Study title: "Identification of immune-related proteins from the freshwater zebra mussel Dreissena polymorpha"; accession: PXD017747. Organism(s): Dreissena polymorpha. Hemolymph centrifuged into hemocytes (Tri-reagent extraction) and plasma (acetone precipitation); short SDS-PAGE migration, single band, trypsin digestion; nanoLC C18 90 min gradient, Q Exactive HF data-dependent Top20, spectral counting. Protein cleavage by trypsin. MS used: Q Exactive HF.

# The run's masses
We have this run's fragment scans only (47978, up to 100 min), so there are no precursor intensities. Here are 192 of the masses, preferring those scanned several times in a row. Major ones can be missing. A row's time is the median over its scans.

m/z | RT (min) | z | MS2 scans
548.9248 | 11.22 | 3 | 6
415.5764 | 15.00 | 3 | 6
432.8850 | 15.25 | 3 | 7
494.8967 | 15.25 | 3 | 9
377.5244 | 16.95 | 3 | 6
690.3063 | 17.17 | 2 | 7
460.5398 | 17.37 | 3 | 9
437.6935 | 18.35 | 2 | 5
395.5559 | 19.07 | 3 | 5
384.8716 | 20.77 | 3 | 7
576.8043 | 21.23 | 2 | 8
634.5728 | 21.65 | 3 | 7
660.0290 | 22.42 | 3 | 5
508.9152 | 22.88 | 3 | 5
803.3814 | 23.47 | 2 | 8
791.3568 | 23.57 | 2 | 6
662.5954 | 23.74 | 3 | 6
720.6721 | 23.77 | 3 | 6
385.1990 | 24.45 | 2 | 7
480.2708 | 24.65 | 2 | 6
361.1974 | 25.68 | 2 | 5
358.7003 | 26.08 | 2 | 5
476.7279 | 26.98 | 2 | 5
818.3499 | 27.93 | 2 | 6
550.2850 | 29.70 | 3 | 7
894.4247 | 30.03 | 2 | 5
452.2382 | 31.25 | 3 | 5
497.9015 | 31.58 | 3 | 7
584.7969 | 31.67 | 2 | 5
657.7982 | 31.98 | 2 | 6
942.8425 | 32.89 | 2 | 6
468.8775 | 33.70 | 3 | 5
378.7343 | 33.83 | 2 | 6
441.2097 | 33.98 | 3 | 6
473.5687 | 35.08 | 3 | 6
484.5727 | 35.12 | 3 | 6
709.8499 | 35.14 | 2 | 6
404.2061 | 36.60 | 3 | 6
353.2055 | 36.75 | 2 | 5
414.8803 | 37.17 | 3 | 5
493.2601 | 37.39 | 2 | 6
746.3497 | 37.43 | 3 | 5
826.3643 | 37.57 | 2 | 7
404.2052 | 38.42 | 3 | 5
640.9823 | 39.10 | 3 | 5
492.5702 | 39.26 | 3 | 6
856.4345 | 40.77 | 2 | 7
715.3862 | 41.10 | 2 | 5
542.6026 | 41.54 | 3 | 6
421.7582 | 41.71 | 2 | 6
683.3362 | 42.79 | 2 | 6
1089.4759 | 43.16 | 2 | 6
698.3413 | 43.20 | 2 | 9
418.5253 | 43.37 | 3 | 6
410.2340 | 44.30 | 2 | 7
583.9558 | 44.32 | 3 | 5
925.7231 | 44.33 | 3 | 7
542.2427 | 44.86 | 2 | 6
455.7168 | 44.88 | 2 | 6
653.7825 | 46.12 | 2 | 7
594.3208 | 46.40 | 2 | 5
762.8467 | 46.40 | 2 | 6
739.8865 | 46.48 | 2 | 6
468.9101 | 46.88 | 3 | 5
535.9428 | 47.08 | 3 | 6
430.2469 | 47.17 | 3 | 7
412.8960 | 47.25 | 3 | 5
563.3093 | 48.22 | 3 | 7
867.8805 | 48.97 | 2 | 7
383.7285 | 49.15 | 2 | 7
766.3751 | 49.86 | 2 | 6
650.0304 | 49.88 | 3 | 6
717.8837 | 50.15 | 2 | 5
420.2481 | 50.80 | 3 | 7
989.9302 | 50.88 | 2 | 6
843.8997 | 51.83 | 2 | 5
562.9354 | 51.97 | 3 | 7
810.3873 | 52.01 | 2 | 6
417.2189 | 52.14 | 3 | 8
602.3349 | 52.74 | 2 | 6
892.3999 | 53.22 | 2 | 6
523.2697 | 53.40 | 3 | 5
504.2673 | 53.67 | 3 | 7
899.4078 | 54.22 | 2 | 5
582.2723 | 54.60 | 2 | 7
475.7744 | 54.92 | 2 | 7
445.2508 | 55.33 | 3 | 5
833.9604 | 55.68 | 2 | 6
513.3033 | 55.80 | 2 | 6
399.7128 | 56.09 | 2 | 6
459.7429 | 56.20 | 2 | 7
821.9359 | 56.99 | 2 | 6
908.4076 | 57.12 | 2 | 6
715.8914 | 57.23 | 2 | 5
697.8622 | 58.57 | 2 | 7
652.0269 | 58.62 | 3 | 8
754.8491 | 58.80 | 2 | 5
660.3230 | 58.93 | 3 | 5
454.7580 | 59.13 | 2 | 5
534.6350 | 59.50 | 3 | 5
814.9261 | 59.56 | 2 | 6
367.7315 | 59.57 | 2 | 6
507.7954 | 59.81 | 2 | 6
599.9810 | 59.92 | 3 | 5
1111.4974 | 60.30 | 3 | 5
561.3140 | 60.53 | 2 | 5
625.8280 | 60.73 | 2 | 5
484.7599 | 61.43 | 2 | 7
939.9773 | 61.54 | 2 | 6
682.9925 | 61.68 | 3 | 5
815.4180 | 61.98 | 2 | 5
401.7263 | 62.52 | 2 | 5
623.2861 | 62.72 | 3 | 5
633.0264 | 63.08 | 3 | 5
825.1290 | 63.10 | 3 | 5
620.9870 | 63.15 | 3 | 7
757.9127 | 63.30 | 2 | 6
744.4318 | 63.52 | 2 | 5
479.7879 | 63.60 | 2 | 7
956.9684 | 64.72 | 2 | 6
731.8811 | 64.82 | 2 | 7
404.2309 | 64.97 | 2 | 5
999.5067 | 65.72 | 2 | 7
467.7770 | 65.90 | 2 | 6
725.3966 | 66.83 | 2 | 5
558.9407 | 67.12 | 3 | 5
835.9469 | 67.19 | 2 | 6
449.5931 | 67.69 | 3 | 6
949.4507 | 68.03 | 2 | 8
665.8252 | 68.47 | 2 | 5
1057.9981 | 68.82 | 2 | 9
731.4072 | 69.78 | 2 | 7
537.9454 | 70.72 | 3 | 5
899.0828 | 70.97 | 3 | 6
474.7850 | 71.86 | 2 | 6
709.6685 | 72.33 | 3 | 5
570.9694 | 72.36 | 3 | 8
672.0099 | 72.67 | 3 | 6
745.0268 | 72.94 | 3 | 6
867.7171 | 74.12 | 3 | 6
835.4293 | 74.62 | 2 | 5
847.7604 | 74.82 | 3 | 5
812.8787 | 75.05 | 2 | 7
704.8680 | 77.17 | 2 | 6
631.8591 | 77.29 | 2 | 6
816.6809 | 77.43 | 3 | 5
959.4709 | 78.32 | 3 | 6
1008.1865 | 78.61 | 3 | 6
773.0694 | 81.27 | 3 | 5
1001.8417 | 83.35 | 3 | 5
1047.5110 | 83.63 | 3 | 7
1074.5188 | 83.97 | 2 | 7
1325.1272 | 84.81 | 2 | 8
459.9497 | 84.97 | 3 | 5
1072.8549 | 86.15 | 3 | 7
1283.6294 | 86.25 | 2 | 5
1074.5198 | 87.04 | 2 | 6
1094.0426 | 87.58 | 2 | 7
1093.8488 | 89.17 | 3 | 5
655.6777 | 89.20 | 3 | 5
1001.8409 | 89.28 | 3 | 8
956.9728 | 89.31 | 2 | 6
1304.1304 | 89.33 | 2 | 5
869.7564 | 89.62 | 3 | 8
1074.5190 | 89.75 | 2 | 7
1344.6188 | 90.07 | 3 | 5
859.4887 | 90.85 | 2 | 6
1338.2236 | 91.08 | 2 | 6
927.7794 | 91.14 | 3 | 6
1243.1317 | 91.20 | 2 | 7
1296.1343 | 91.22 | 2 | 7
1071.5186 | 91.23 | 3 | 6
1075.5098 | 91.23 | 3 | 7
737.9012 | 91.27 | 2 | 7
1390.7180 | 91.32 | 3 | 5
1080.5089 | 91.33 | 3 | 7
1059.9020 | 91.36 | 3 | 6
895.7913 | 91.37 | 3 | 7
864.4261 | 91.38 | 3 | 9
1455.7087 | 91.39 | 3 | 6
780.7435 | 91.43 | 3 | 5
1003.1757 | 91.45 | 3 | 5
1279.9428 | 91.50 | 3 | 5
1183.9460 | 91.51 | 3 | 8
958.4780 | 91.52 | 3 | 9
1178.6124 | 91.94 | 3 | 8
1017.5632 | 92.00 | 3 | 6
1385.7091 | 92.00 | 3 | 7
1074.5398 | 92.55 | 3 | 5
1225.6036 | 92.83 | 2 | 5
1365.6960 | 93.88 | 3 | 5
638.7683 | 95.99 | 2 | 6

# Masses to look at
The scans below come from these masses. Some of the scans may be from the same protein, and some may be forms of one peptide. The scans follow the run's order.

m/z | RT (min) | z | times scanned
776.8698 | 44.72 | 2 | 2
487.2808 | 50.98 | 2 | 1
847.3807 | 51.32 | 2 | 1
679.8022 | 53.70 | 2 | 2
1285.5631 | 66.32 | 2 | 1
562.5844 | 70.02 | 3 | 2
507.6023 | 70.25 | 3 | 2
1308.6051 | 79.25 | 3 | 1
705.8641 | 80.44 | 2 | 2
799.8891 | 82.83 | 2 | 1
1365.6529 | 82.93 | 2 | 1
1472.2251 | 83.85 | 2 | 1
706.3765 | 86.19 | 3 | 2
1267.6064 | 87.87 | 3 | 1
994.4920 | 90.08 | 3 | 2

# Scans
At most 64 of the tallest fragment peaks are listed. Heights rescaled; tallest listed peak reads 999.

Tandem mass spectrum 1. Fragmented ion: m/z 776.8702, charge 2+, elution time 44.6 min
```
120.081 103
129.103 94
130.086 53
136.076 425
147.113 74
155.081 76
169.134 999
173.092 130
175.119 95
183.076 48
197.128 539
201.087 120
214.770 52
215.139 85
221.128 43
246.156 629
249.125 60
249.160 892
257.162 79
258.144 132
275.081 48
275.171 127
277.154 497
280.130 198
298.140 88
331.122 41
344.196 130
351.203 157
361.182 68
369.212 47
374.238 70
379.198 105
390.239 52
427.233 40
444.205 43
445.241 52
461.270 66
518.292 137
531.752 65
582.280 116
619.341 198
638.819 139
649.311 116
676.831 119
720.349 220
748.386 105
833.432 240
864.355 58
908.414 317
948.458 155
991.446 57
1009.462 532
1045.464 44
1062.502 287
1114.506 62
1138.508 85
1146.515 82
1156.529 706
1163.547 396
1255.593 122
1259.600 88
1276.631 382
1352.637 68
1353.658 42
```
Fragment matches: 147.113 is y1+, 275.171 is y2+, 374.238 is y3+, 461.270 is y4+, 518.292 is y5+, 619.341 is y6+, 748.386 is y7+, 908.414 is y8+, 1009.462 is y9+, 1156.529 is y10+, 1255.593 is y11+, 1352.637 is y12+, 676.831 is y12++, 201.087 is b2+, 298.140 is b3+, 129.103 is y1-H2O+, 130.086 is y1-NH3+, 257.162 is y2-H2O+, 258.144 is y2-NH3+, 991.446 is y9-H2O+, 1138.508 is y10-H2O+, 183.076 is b2-H2O+, 280.130 is b3-H2O+, 379.198 is b4-H2O+, 173.092 is a2+, 344.196 is int. PVF, 445.241 is int. PVFT, 120.081 is immonium F
Candidates: {"EAPVFTC(+57.02)ETGSVQK": "high, 99%"}
Protein: Sushi, von Willebrand factor type A, EGF and pentraxin domain-containing protein 1 (DPMN_082738, A0A9D3Y9T2)

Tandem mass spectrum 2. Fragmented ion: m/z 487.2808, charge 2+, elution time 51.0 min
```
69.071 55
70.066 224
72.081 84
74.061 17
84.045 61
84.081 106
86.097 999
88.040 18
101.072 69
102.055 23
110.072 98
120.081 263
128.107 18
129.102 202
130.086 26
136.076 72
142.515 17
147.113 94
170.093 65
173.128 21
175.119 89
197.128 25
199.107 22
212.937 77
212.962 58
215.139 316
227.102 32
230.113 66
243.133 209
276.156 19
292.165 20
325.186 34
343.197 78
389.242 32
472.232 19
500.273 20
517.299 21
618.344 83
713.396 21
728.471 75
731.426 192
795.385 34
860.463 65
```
Fragment matches: 147.113 is y1+, 276.156 is y2+, 389.242 is y3+, 517.299 is y4+, 618.344 is y5+, 731.426 is y6+, 860.463 is y7+, 243.133 is b2+, 129.102 is y1-H2O+, 130.086 is y1-NH3+, 500.273 is y4-NH3+, 215.139 is a2+, 230.113 is int. TQ, 325.186 is int. LTQ-H2O, 343.197 is int. LTQ, 74.061 is immonium T, 84.045 is immonium E-H2O, 84.081 is immonium K-NH3, 86.097 is immonium L/I, 101.072 is immonium Q, 102.055 is immonium E
Candidates: {"IELTQLEK": "high, 99%"}
Protein: Sushi, von Willebrand factor type A, EGF and pentraxin domain-containing protein 1 (DPMN_082738, A0A9D3Y9T2)

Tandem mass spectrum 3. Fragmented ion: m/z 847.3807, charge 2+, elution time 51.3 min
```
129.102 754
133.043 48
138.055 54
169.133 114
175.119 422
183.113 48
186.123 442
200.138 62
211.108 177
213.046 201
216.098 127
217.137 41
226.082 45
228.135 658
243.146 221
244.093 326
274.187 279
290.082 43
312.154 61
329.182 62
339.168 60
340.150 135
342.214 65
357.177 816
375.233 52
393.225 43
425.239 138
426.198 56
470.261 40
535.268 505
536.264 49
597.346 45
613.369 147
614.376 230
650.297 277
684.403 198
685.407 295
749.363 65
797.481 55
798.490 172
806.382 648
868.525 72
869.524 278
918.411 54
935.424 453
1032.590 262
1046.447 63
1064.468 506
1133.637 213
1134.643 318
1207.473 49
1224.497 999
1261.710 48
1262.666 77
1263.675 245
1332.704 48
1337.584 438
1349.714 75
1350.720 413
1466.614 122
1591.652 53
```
Fragment matches: 175.119 is y1+, 375.233 is y3+, 535.268 is y4+, 650.297 is y5+, 749.363 is y6+, 806.382 is y7+, 935.424 is y8+, 1064.468 is y9+, 1224.497 is y10+, 1337.584 is y11+, 1466.614 is y12+, 228.135 is b2+, 357.177 is b3+, 470.261 is b4+, 1207.473 is y10-NH3+, 211.108 is b2-NH3+, 339.168 is b3-H2O+, 340.150 is b3-NH3+, 200.138 is a2+, 329.182 is a3+, 216.098 is int. NE-CO, 226.082 is int. NE-H2O, 244.093 is int. NE, 290.082 is int. C(+57.02)E, 133.043 is immonium C(cam)
Candidates: {"INELC(+57.02)EEGVDC(+57.02)SIR": "high, 99%"}
Protein: Sushi, von Willebrand factor type A, EGF and pentraxin domain-containing protein 1 (DPMN_082738, A0A9D3Y9T2)

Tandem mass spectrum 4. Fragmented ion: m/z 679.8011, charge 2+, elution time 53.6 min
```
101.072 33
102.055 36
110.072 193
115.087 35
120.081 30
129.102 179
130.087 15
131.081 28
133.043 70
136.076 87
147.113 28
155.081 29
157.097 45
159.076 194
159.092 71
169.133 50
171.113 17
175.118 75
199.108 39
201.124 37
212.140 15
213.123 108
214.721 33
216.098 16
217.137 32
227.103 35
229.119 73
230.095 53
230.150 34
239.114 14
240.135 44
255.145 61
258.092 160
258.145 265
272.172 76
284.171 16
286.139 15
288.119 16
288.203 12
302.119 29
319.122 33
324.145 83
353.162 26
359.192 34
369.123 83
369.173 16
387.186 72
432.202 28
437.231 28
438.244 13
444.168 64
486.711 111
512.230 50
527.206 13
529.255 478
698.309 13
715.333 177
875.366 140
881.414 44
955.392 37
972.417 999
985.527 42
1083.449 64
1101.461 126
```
Fragment matches: 175.118 is y1+, 272.172 is y2+, 432.202 is y3+, 529.255 is y4+, 715.333 is y5+, 875.366 is y6+, 972.417 is y7+, 486.711 is y7++, 1101.461 is y8+, 159.076 is b2+, 258.145 is b3+, 387.186 is b4+, 255.145 is y2-NH3+, 512.230 is y4-NH3+, 698.309 is y5-NH3+, 955.392 is y7-NH3+, 1083.449 is y8-H2O+, 240.135 is b3-H2O+, 369.173 is b4-H2O+, 131.081 is a2+, 230.150 is a3+, 359.192 is a4+, 129.102 is int. GV-CO, 157.097 is int. GV, 199.108 is int. EP-CO, 201.124 is int. VE-CO, 227.103 is int. EP, 229.119 is int. VE, 230.095 is int. PC(+57.02)-CO, 258.092 is int. PC(+57.02), 286.139 is int. GVE, 444.168 is int. PC(+57.02)W, 102.055 is immonium E, 133.043 is immonium C(cam), 159.092 is immonium W
Candidates: {"TGVEPC(+57.02)WPC(+57.02)PR": "high, 99%"}
Protein: Sushi, von Willebrand factor type A, EGF and pentraxin domain-containing protein 1 (DPMN_082738, A0A9D3Y9T2)

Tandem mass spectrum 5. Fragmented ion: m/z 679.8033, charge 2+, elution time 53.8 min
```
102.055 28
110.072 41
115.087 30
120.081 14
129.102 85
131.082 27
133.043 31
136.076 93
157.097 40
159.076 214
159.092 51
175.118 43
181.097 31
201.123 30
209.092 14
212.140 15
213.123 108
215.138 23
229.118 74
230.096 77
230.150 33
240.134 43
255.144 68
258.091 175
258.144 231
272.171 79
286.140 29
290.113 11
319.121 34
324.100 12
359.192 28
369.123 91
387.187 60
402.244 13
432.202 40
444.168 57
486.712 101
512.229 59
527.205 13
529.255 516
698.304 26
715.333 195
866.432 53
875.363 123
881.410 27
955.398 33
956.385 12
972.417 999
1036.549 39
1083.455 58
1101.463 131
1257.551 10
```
The same precursor as scan 4 and at about the same time. Recurring here: scan 4's y2+, y3+, y4+, y5+, y6+, y7+, y7++ and y8+.
Fragment matches: 175.118 is y1+, 272.171 is y2+, 432.202 is y3+, 529.255 is y4+, 715.333 is y5+, 875.363 is y6+, 972.417 is y7+, 486.712 is y7++, 1101.463 is y8+, 1257.551 is y10+, 159.076 is b2+, 258.144 is b3+, 387.187 is b4+, 255.144 is y2-NH3+, 512.229 is y4-NH3+, 698.304 is y5-NH3+, 955.398 is y7-NH3+, 1083.455 is y8-H2O+, 240.134 is b3-H2O+, 131.082 is a2+, 230.150 is a3+, 359.192 is a4+, 129.102 is int. GV-CO, 157.097 is int. GV, 201.123 is int. VE-CO, 229.118 is int. VE, 230.096 is int. PC(+57.02)-CO, 258.091 is int. PC(+57.02), 286.140 is int. GVE, 444.168 is int. PC(+57.02)W, 102.055 is immonium E, 133.043 is immonium C(cam), 159.092 is immonium W
Candidates: {"TGVEPC(+57.02)WPC(+57.02)PR": "high, 99%"}
Protein: Sushi, von Willebrand factor type A, EGF and pentraxin domain-containing protein 1 (DPMN_082738, A0A9D3Y9T2)

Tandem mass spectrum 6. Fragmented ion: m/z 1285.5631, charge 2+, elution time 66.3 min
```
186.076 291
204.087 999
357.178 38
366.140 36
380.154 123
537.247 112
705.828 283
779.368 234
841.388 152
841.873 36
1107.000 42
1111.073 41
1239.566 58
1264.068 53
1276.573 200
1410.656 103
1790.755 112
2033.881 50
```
Fragment matches: 537.247 is y4+, 779.368 is y6+, 1410.656 is y11+, 705.828 is y11++, 841.388 is y14++, 1107.000 is y18++, 2033.881 is b17+, 1276.573 is parent-H2O++
Candidates: {"IN(+0.98)ELC(+57.02)EEGVDC(+57.02)SIRDLETTC(+57.02)R": "low, 55%", "INELC(+57.02)EEGVDC(+57.02)SIRDLETTC(+57.02)R via the M+1 peak": "very low, 30%"}
Protein: Sushi, von Willebrand factor type A, EGF and pentraxin domain-containing protein 1 (DPMN_082738, A0A9D3Y9T2)

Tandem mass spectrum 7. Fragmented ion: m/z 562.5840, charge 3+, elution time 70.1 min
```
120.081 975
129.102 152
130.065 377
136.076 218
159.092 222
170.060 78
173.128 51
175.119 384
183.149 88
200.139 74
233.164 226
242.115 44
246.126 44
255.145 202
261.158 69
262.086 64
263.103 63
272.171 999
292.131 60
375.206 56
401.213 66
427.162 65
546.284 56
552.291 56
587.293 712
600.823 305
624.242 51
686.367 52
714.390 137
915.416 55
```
Fragment matches: 175.119 is y1+, 272.171 is y2+, 401.213 is y3+, 587.293 is y4+, 686.367 is y5+, 915.416 is y7+, 292.131 is b2+, 624.242 is b5+, 255.145 is y2-NH3+, 262.086 is int. TC(+57.02), 263.103 is int. FD, 120.081 is immonium F, 136.076 is immonium Y, 159.092 is immonium W
Candidates: {"QYTC(+57.02)AFDNVWEPR": "high, 99%"}
Protein: Sushi, von Willebrand factor type A, EGF and pentraxin domain-containing protein 1 (DPMN_082738, A0A9D3Y9T2)

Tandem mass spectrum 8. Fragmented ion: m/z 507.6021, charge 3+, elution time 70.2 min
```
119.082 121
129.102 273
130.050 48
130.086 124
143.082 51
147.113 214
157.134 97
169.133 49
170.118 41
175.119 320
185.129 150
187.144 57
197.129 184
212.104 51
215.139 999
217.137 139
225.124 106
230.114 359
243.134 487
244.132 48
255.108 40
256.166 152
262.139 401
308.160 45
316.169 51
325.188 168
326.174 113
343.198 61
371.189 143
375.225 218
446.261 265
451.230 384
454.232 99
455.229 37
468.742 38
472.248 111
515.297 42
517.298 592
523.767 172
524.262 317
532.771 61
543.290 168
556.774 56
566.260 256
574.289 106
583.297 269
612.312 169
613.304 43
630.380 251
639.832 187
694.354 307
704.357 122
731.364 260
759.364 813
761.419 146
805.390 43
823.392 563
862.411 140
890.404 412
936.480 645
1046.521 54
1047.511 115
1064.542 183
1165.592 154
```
Relative to scan 2, the neutral mass is about 547.24 Da heavier. The peaks in common include that scan's b2+. Moved by the same mass: that scan's y1+ to 694.354 (y5+ here), y2+ to 823.392 (y6+ here), y3+ to 936.480 (y7+ here), y4+ to 1064.542 (y8+ here), y5+ to 1165.592 (y9+ here).
Fragment matches: 175.119 is y1+, 451.230 is y3+, 566.260 is y4+, 694.354 is y5+, 823.392 is y6+, 936.480 is y7+, 468.742 is y7++, 1064.542 is y8+, 532.771 is y8++, 1165.592 is y9+, 583.297 is y9++, 639.832 is y10++, 704.357 is y11++, 243.134 is b2+, 805.390 is y6-H2O+, 1046.521 is y8-H2O+, 1047.511 is y8-NH3+, 523.767 is y8-H2O++, 524.262 is y8-NH3++, 574.289 is y9-H2O++, 225.124 is b2-H2O+, 215.139 is a2+, 212.104 is int. TQ-H2O, 230.114 is int. TQ, 325.188 is int. LTQ-H2O, 343.198 is int. LTQ
Candidates: {"IELTQLEKDFER": "high, 99%"}
Protein: Sushi, von Willebrand factor type A, EGF and pentraxin domain-containing protein 1 (DPMN_082738, A0A9D3Y9T2)

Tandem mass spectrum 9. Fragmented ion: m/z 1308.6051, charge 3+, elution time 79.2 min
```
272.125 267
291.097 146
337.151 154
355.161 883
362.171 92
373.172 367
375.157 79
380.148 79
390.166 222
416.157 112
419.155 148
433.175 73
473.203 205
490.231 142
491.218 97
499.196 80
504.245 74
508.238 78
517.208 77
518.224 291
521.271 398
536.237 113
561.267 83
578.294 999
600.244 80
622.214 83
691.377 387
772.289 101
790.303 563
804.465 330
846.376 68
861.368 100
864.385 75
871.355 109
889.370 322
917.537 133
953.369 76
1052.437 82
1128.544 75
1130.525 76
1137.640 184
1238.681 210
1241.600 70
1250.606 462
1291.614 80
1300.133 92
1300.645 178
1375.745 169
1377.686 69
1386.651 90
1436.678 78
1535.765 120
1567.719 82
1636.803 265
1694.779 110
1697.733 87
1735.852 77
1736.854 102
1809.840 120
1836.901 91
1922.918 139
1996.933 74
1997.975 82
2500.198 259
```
Fragment matches: 521.271 is y4+, 578.294 is y5+, 691.377 is y6+, 804.465 is y7+, 917.537 is y8+, 1137.640 is y10+, 1238.681 is y11+, 1375.745 is y12+, 1535.765 is y13+, 1636.803 is y14+, 1735.852 is y15+, 1836.901 is y16+, 1996.933 is y17+, 1128.544 is y20++, 2500.198 is y22+, 1250.606 is y22++, 1300.133 is y23++, 1436.678 is y26++, 1694.779 is y31++, 272.125 is b3+, 373.172 is b4+, 536.237 is b5+, 1052.437 is b10+, 504.245 is y4-NH3+, 561.267 is y5-NH3+, 1241.600 is y22-H2O++, 1291.614 is y23-NH3++, 355.161 is b4-H2O+, 518.224 is b5-H2O+, 508.238 is a5+, 362.171 is int. TYP, 416.157 is int. PASC(+57.02), 517.208 is int. PASC(+57.02)T, 1300.645 is y23++ iso1, 1736.854 is y15+ iso1
Candidates: {"DGVTYPASC(+57.02)TTGDVPFGTTC(+57.02)TVTC(+57.02)HTGYILLGPYNK": "high, 99%"}
Protein: Sushi, von Willebrand factor type A, EGF and pentraxin domain-containing protein 1 (DPMN_082738, A0A9D3Y9T2)

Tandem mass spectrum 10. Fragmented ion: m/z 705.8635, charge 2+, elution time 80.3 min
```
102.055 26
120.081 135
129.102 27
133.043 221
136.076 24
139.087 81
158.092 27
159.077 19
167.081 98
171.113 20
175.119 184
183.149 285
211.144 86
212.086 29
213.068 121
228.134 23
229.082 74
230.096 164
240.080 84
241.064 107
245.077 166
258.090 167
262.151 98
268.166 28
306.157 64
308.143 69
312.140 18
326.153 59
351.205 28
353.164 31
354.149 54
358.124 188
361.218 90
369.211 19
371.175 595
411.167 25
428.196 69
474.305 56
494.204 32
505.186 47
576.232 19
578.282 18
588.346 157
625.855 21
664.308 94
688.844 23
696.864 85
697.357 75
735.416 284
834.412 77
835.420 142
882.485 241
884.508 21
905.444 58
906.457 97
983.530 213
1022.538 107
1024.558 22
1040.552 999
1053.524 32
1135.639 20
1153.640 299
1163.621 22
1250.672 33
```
Fragment matches: 175.119 is y1+, 262.151 is y2+, 361.218 is y3+, 474.305 is y4+, 588.346 is y5+, 735.416 is y6+, 882.485 is y7+, 983.530 is y8+, 1040.552 is y9+, 1153.640 is y10+, 625.855 is y11++, 258.090 is b2+, 371.175 is b3+, 428.196 is b4+, 158.092 is y1-NH3+, 1022.538 is y9-H2O+, 1135.639 is y10-H2O+, 240.080 is b2-H2O+, 353.164 is b3-H2O+, 133.043 is a1+, 230.096 is a2+, 696.864 is parent-H2O++, 697.357 is parent-NH3++, 159.077 is int. GT, 171.113 is int. IG, 183.149 is int. PI-CO, 211.144 is int. PI, 228.134 is int. NI, 268.166 is int. PIG, 369.211 is int. PIGT, 120.081 is immonium F
Candidates: {"C(+57.02)PIGTFFNIVSR": "high, 99%"}
Protein: Sushi, von Willebrand factor type A, EGF and pentraxin domain-containing protein 1 (DPMN_082738, A0A9D3Y9T2)

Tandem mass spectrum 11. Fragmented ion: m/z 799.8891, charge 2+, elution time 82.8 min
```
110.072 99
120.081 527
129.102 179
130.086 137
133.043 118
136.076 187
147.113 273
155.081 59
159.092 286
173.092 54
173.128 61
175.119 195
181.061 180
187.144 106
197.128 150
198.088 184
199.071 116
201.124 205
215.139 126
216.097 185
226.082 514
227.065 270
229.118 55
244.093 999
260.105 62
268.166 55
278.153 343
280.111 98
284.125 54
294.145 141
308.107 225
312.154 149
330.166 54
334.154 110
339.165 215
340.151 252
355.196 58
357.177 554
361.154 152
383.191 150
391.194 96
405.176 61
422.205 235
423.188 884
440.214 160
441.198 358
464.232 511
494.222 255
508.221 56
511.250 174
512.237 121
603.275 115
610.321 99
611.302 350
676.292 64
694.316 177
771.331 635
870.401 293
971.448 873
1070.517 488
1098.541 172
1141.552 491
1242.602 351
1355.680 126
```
Fragment matches: 147.113 is y1+, 278.153 is y2+, 464.232 is y3+, 611.302 is y4+, 771.331 is y5+, 870.401 is y6+, 971.448 is y7+, 1070.517 is y8+, 1141.552 is y9+, 1242.602 is y10+, 1355.680 is y11+, 244.093 is b2+, 357.177 is b3+, 129.102 is y1-H2O+, 130.086 is y1-NH3+, 226.082 is b2-H2O+, 227.065 is b2-NH3+, 339.165 is b3-H2O+, 340.151 is b3-NH3+, 440.214 is b4-H2O+, 441.198 is b4-NH3+, 511.250 is b5-H2O+, 512.237 is b5-NH3+, 610.321 is b6-H2O+, 216.097 is a2+, 155.081 is int. TA-H2O, 173.092 is int. TA, 173.128 is int. VT-CO, 187.144 is int. LT-CO, 197.128 is int. LT-H2O, 201.124 is int. VT, 215.139 is int. LT, 229.118 is int. DL, 260.105 is int. VC(+57.02), 280.111 is int. C(+57.02)F-CO, 308.107 is int. C(+57.02)F, 312.154 is int. DLT-H2O, 330.166 is int. DLT, 334.154 is int. FW, 361.154 is int. TVC(+57.02), 508.221 is int. TVC(+57.02)F, 120.081 is immonium F, 133.043 is immonium C(cam), 159.092 is immonium W
Candidates: {"QDLTAVTVC(+57.02)FWMK": "high, 99%"}
Protein: Sushi, von Willebrand factor type A, EGF and pentraxin domain-containing protein 1 (DPMN_082738, A0A9D3Y9T2)

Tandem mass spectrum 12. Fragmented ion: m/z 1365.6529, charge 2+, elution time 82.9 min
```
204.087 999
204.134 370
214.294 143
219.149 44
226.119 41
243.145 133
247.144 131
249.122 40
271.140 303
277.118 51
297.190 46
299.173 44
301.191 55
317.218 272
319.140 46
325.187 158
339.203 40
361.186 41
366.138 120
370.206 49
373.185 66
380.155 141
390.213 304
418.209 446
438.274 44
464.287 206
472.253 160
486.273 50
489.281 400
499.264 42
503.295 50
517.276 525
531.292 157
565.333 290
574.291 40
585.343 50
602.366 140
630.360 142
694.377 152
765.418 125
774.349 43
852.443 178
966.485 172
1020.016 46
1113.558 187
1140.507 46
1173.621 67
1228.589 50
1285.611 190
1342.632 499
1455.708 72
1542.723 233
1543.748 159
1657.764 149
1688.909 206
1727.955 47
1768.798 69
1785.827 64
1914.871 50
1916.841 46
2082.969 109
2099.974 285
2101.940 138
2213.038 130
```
Fragment matches: 204.134 is y2+, 317.218 is y3+, 464.287 is y4+, 565.333 is y5+, 694.377 is y6+, 765.418 is y7+, 852.443 is y8+, 966.485 is y9+, 1113.558 is y10+, 1228.589 is y11+, 1285.611 is y12+, 1342.632 is y13+, 1455.708 is y14+, 1657.764 is y16+, 1785.827 is y17+, 1914.871 is y18+, 2213.038 is y21+, 271.140 is b4+, 418.209 is b5+, 517.276 is b6+, 630.360 is b7+, 1768.798 is y17-NH3+, 499.264 is b6-H2O+, 243.145 is a4+, 390.213 is a5+, 489.281 is a6+, 602.366 is a7+, 219.149 is int. VF-CO, 247.144 is int. VF, 249.122 is int. TF, 299.173 is int. IGQ, 361.186 is int. GGVF
Candidates: {"GGGVFVIGQEQDSLGGDFNSAETFIGK via the M+1 peak": "high, 99%"}
Protein: Sushi, von Willebrand factor type A, EGF and pentraxin domain-containing protein 1 (DPMN_082738, A0A9D3Y9T2)

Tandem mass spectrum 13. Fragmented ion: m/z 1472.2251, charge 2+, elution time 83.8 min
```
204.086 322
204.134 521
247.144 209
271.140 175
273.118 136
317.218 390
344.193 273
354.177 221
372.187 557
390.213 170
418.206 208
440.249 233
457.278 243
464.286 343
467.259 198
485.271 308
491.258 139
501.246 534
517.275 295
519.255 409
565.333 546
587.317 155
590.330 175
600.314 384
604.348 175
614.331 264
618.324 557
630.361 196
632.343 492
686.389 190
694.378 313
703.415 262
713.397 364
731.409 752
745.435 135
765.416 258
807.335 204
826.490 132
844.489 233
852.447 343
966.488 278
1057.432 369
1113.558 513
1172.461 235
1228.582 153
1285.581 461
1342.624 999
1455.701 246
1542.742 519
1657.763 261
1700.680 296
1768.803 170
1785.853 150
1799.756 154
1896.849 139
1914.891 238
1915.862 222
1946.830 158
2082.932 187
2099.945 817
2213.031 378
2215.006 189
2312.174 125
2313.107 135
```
Fragment matches: 204.134 is y2+, 317.218 is y3+, 464.286 is y4+, 565.333 is y5+, 694.378 is y6+, 765.416 is y7+, 852.447 is y8+, 966.488 is y9+, 1113.558 is y10+, 1228.582 is y11+, 1342.624 is y13+, 1455.701 is y14+, 1542.742 is y15+, 1657.763 is y16+, 2099.945 is y20+, 2213.031 is y21+, 485.271 is b6+, 632.343 is b7+, 731.409 is b8+, 844.489 is b9+, 1768.803 is y17-NH3+, 1896.849 is y18-H2O+, 2082.932 is y20-NH3+, 467.259 is b6-H2O+, 614.331 is b7-H2O+, 713.397 is b8-H2O+, 457.278 is a6+, 604.348 is a7+, 703.415 is a8+, 247.144 is int. VF, 271.140 is int. GGGV, 273.118 is int. NSA
Candidates: {"ITGGGVFVIGQEQDSLGGDFNSAETFIGK": "high, 99%"}
Protein: Sushi, von Willebrand factor type A, EGF and pentraxin domain-containing protein 1 (DPMN_082738, A0A9D3Y9T2)

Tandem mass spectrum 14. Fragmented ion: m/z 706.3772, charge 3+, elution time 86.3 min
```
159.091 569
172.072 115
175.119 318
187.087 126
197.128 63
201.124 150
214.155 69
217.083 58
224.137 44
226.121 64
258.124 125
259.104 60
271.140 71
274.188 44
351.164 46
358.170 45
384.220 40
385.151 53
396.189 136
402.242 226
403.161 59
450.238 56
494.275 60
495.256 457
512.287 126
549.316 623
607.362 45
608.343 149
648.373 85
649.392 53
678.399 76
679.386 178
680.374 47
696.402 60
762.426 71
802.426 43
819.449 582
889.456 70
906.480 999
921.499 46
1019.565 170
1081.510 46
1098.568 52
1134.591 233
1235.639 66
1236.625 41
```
Fragment matches: 175.119 is y1+, 274.188 is y2+, 402.242 is y4+, 549.316 is y5+, 762.426 is y7+, 819.449 is y8+, 906.480 is y9+, 1019.565 is y10+, 1134.591 is y11+, 1235.639 is y12+, 512.287 is b5+, 696.402 is b7+, 1098.568 is b10+, 802.426 is y8-NH3+, 889.456 is y9-NH3+, 224.137 is b2-H2O+, 396.189 is b4-NH3+, 494.275 is b5-H2O+, 495.256 is b5-NH3+, 607.362 is b6-H2O+, 608.343 is b6-NH3+, 678.399 is b7-H2O+, 214.155 is a2+, 172.072 is int. GN, 201.124 is int. IS, 217.083 is int. TD, 258.124 is int. AW, 259.104 is int. SGN, 271.140 is int. GNV, 358.170 is int. SGNV, 385.151 is int. WTD-H2O, 403.161 is int. WTD, 159.091 is immonium W
Candidates: {"QLGNVIAWTDISGNVFGAVR": "high, 99%"}
Protein: Sushi, von Willebrand factor type A, EGF and pentraxin domain-containing protein 1 (DPMN_082738, A0A9D3Y9T2)

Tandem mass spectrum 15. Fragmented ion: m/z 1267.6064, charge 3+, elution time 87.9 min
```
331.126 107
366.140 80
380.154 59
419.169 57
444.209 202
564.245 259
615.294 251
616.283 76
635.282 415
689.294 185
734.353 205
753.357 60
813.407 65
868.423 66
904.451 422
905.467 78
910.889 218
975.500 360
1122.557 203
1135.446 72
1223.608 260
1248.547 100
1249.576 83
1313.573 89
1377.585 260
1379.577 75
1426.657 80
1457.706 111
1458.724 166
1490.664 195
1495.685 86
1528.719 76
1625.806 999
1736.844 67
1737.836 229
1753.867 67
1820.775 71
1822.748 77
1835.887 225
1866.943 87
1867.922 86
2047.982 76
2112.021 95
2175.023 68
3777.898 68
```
Fragment matches: 564.245 is y4+, 635.282 is y5+, 734.353 is y6+, 904.451 is y8+, 975.500 is y9+, 1122.557 is y10+, 1223.608 is y11+, 1457.706 is y13+, 1528.719 is y14+, 1625.806 is y15+, 813.407 is y15++, 1753.867 is y16+, 1866.943 is y17+, 419.169 is b3+, 615.294 is b5+, 1135.446 is b10+, 1248.547 is b11+, 1377.585 is b12+, 689.294 is b12++, 1490.664 is b13+, 1820.775 is b16+, 910.889 is b16++, 2175.023 is b19+, 1736.844 is y16-NH3+, 868.423 is y16-H2O++, 753.357 is b7-CH4SO+, 1313.573 is b12-CH4SO+, 1426.657 is b13-CH4SO+, 331.126 is int. SNE, 444.209 is int. ELSN, 1737.836 is y16-NH3+ iso1
Candidates: {"DRM(+15.99)PVSDC(+57.02)SALELSNEIIQPASFTFAGLVAC(+57.02)QEK via the M+1 peak": "high, 99%"}
Protein: Sushi, von Willebrand factor type A, EGF and pentraxin domain-containing protein 1 (DPMN_082738, A0A9D3Y9T2)

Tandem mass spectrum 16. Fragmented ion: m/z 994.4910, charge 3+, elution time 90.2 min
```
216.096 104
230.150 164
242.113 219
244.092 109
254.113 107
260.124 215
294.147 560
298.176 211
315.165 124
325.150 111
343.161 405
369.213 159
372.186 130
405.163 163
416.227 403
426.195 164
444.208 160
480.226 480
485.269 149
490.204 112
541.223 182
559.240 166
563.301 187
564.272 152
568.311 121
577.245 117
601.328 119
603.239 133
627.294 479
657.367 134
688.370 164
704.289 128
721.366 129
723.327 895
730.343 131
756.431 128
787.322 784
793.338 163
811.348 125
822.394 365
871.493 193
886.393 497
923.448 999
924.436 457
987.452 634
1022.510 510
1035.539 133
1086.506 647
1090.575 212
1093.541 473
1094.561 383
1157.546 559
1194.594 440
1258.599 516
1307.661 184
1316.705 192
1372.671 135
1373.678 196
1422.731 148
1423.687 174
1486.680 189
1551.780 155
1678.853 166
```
Fragment matches: 294.147 is y2+, 480.226 is y3+, 627.294 is y4+, 787.322 is y5+, 886.393 is y6+, 987.452 is y7+, 1086.506 is y8+, 1157.546 is y9+, 1258.599 is y10+, 260.124 is b3+, 577.245 is b6+, 811.348 is b8+, 924.436 is b9+, 230.150 is y2-CH4SO+, 416.227 is y3-CH4SO+, 723.327 is y5-CH4SO+, 822.394 is y6-CH4SO+, 923.448 is y7-CH4SO+, 1022.510 is y8-CH4SO+, 1093.541 is y9-CH4SO+, 1678.853 is y14-CH4SO+, 1194.594 is y20-NH3++, 242.113 is b3-H2O+, 343.161 is b4-H2O+, 444.208 is b5-H2O+, 559.240 is b6-H2O+, 793.338 is b8-H2O+, 216.096 is int. QD-CO, 244.092 is int. QD, 372.186 is int. KQD, 405.163 is int. STTD, 485.269 is int. IKQD
Candidates: {"TASTTDYALTTIKQDLTAVTVC(+57.02)FWM(+15.99)K": "high, 99%"}
Protein: Sushi, von Willebrand factor type A, EGF and pentraxin domain-containing protein 1 (DPMN_082738, A0A9D3Y9T2)

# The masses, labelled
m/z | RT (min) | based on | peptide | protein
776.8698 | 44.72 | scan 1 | EAPVFTC(+57.02)ETGSVQK | Sushi, von Willebrand factor type A, EGF and pentraxin domain-containing protein 1 (A0A9D3Y9T2)
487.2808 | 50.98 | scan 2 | IELTQLEK | Sushi, von Willebrand factor type A, EGF and pentraxin domain-containing protein 1 (A0A9D3Y9T2)
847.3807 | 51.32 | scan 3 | INELC(+57.02)EEGVDC(+57.02)SIR | Sushi, von Willebrand factor type A, EGF and pentraxin domain-containing protein 1 (A0A9D3Y9T2)
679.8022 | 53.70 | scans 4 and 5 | TGVEPC(+57.02)WPC(+57.02)PR | Sushi, von Willebrand factor type A, EGF and pentraxin domain-containing protein 1 (A0A9D3Y9T2)
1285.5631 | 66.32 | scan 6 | IN(+0.98)ELC(+57.02)EEGVDC(+57.02)SIRDLETTC(+57.02)R (uncertain) | Sushi, von Willebrand factor type A, EGF and pentraxin domain-containing protein 1 (A0A9D3Y9T2)
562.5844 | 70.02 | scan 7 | QYTC(+57.02)AFDNVWEPR | Sushi, von Willebrand factor type A, EGF and pentraxin domain-containing protein 1 (A0A9D3Y9T2)
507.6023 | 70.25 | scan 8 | IELTQLEKDFER | Sushi, von Willebrand factor type A, EGF and pentraxin domain-containing protein 1 (A0A9D3Y9T2)
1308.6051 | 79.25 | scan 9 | DGVTYPASC(+57.02)TTGDVPFGTTC(+57.02)TVTC(+57.02)HTGYILLGPYNK | Sushi, von Willebrand factor type A, EGF and pentraxin domain-containing protein 1 (A0A9D3Y9T2)
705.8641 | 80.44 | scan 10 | C(+57.02)PIGTFFNIVSR | Sushi, von Willebrand factor type A, EGF and pentraxin domain-containing protein 1 (A0A9D3Y9T2)
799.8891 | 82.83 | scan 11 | QDLTAVTVC(+57.02)FWMK | Sushi, von Willebrand factor type A, EGF and pentraxin domain-containing protein 1 (A0A9D3Y9T2)
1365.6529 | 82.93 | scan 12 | GGGVFVIGQEQDSLGGDFNSAETFIGK via the M+1 peak | Sushi, von Willebrand factor type A, EGF and pentraxin domain-containing protein 1 (A0A9D3Y9T2)
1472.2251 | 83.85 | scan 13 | ITGGGVFVIGQEQDSLGGDFNSAETFIGK | Sushi, von Willebrand factor type A, EGF and pentraxin domain-containing protein 1 (A0A9D3Y9T2)
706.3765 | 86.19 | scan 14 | QLGNVIAWTDISGNVFGAVR | Sushi, von Willebrand factor type A, EGF and pentraxin domain-containing protein 1 (A0A9D3Y9T2)
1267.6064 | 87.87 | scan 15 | DRM(+15.99)PVSDC(+57.02)SALELSNEIIQPASFTFAGLVAC(+57.02)QEK via the M+1 peak | Sushi, von Willebrand factor type A, EGF and pentraxin domain-containing protein 1 (A0A9D3Y9T2)
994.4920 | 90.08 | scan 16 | TASTTDYALTTIKQDLTAVTVC(+57.02)FWM(+15.99)K | Sushi, von Willebrand factor type A, EGF and pentraxin domain-containing protein 1 (A0A9D3Y9T2)

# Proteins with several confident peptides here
- Scans 1, 2, 3, 4, 5, 6, 7, 8, 9, 10, 11, 12, 13, 14, 15 and 16: 15 peptides of Sushi, von Willebrand factor type A, EGF and pentraxin domain-containing protein 1 (DPMN_082738, A0A9D3Y9T2). These scans cover residues 507-542, 765-823, 829-849, 958-971, 978-989, 1094-1104, 1403-1428, 1513-1541 and 1567-1586 of its 3661 residues.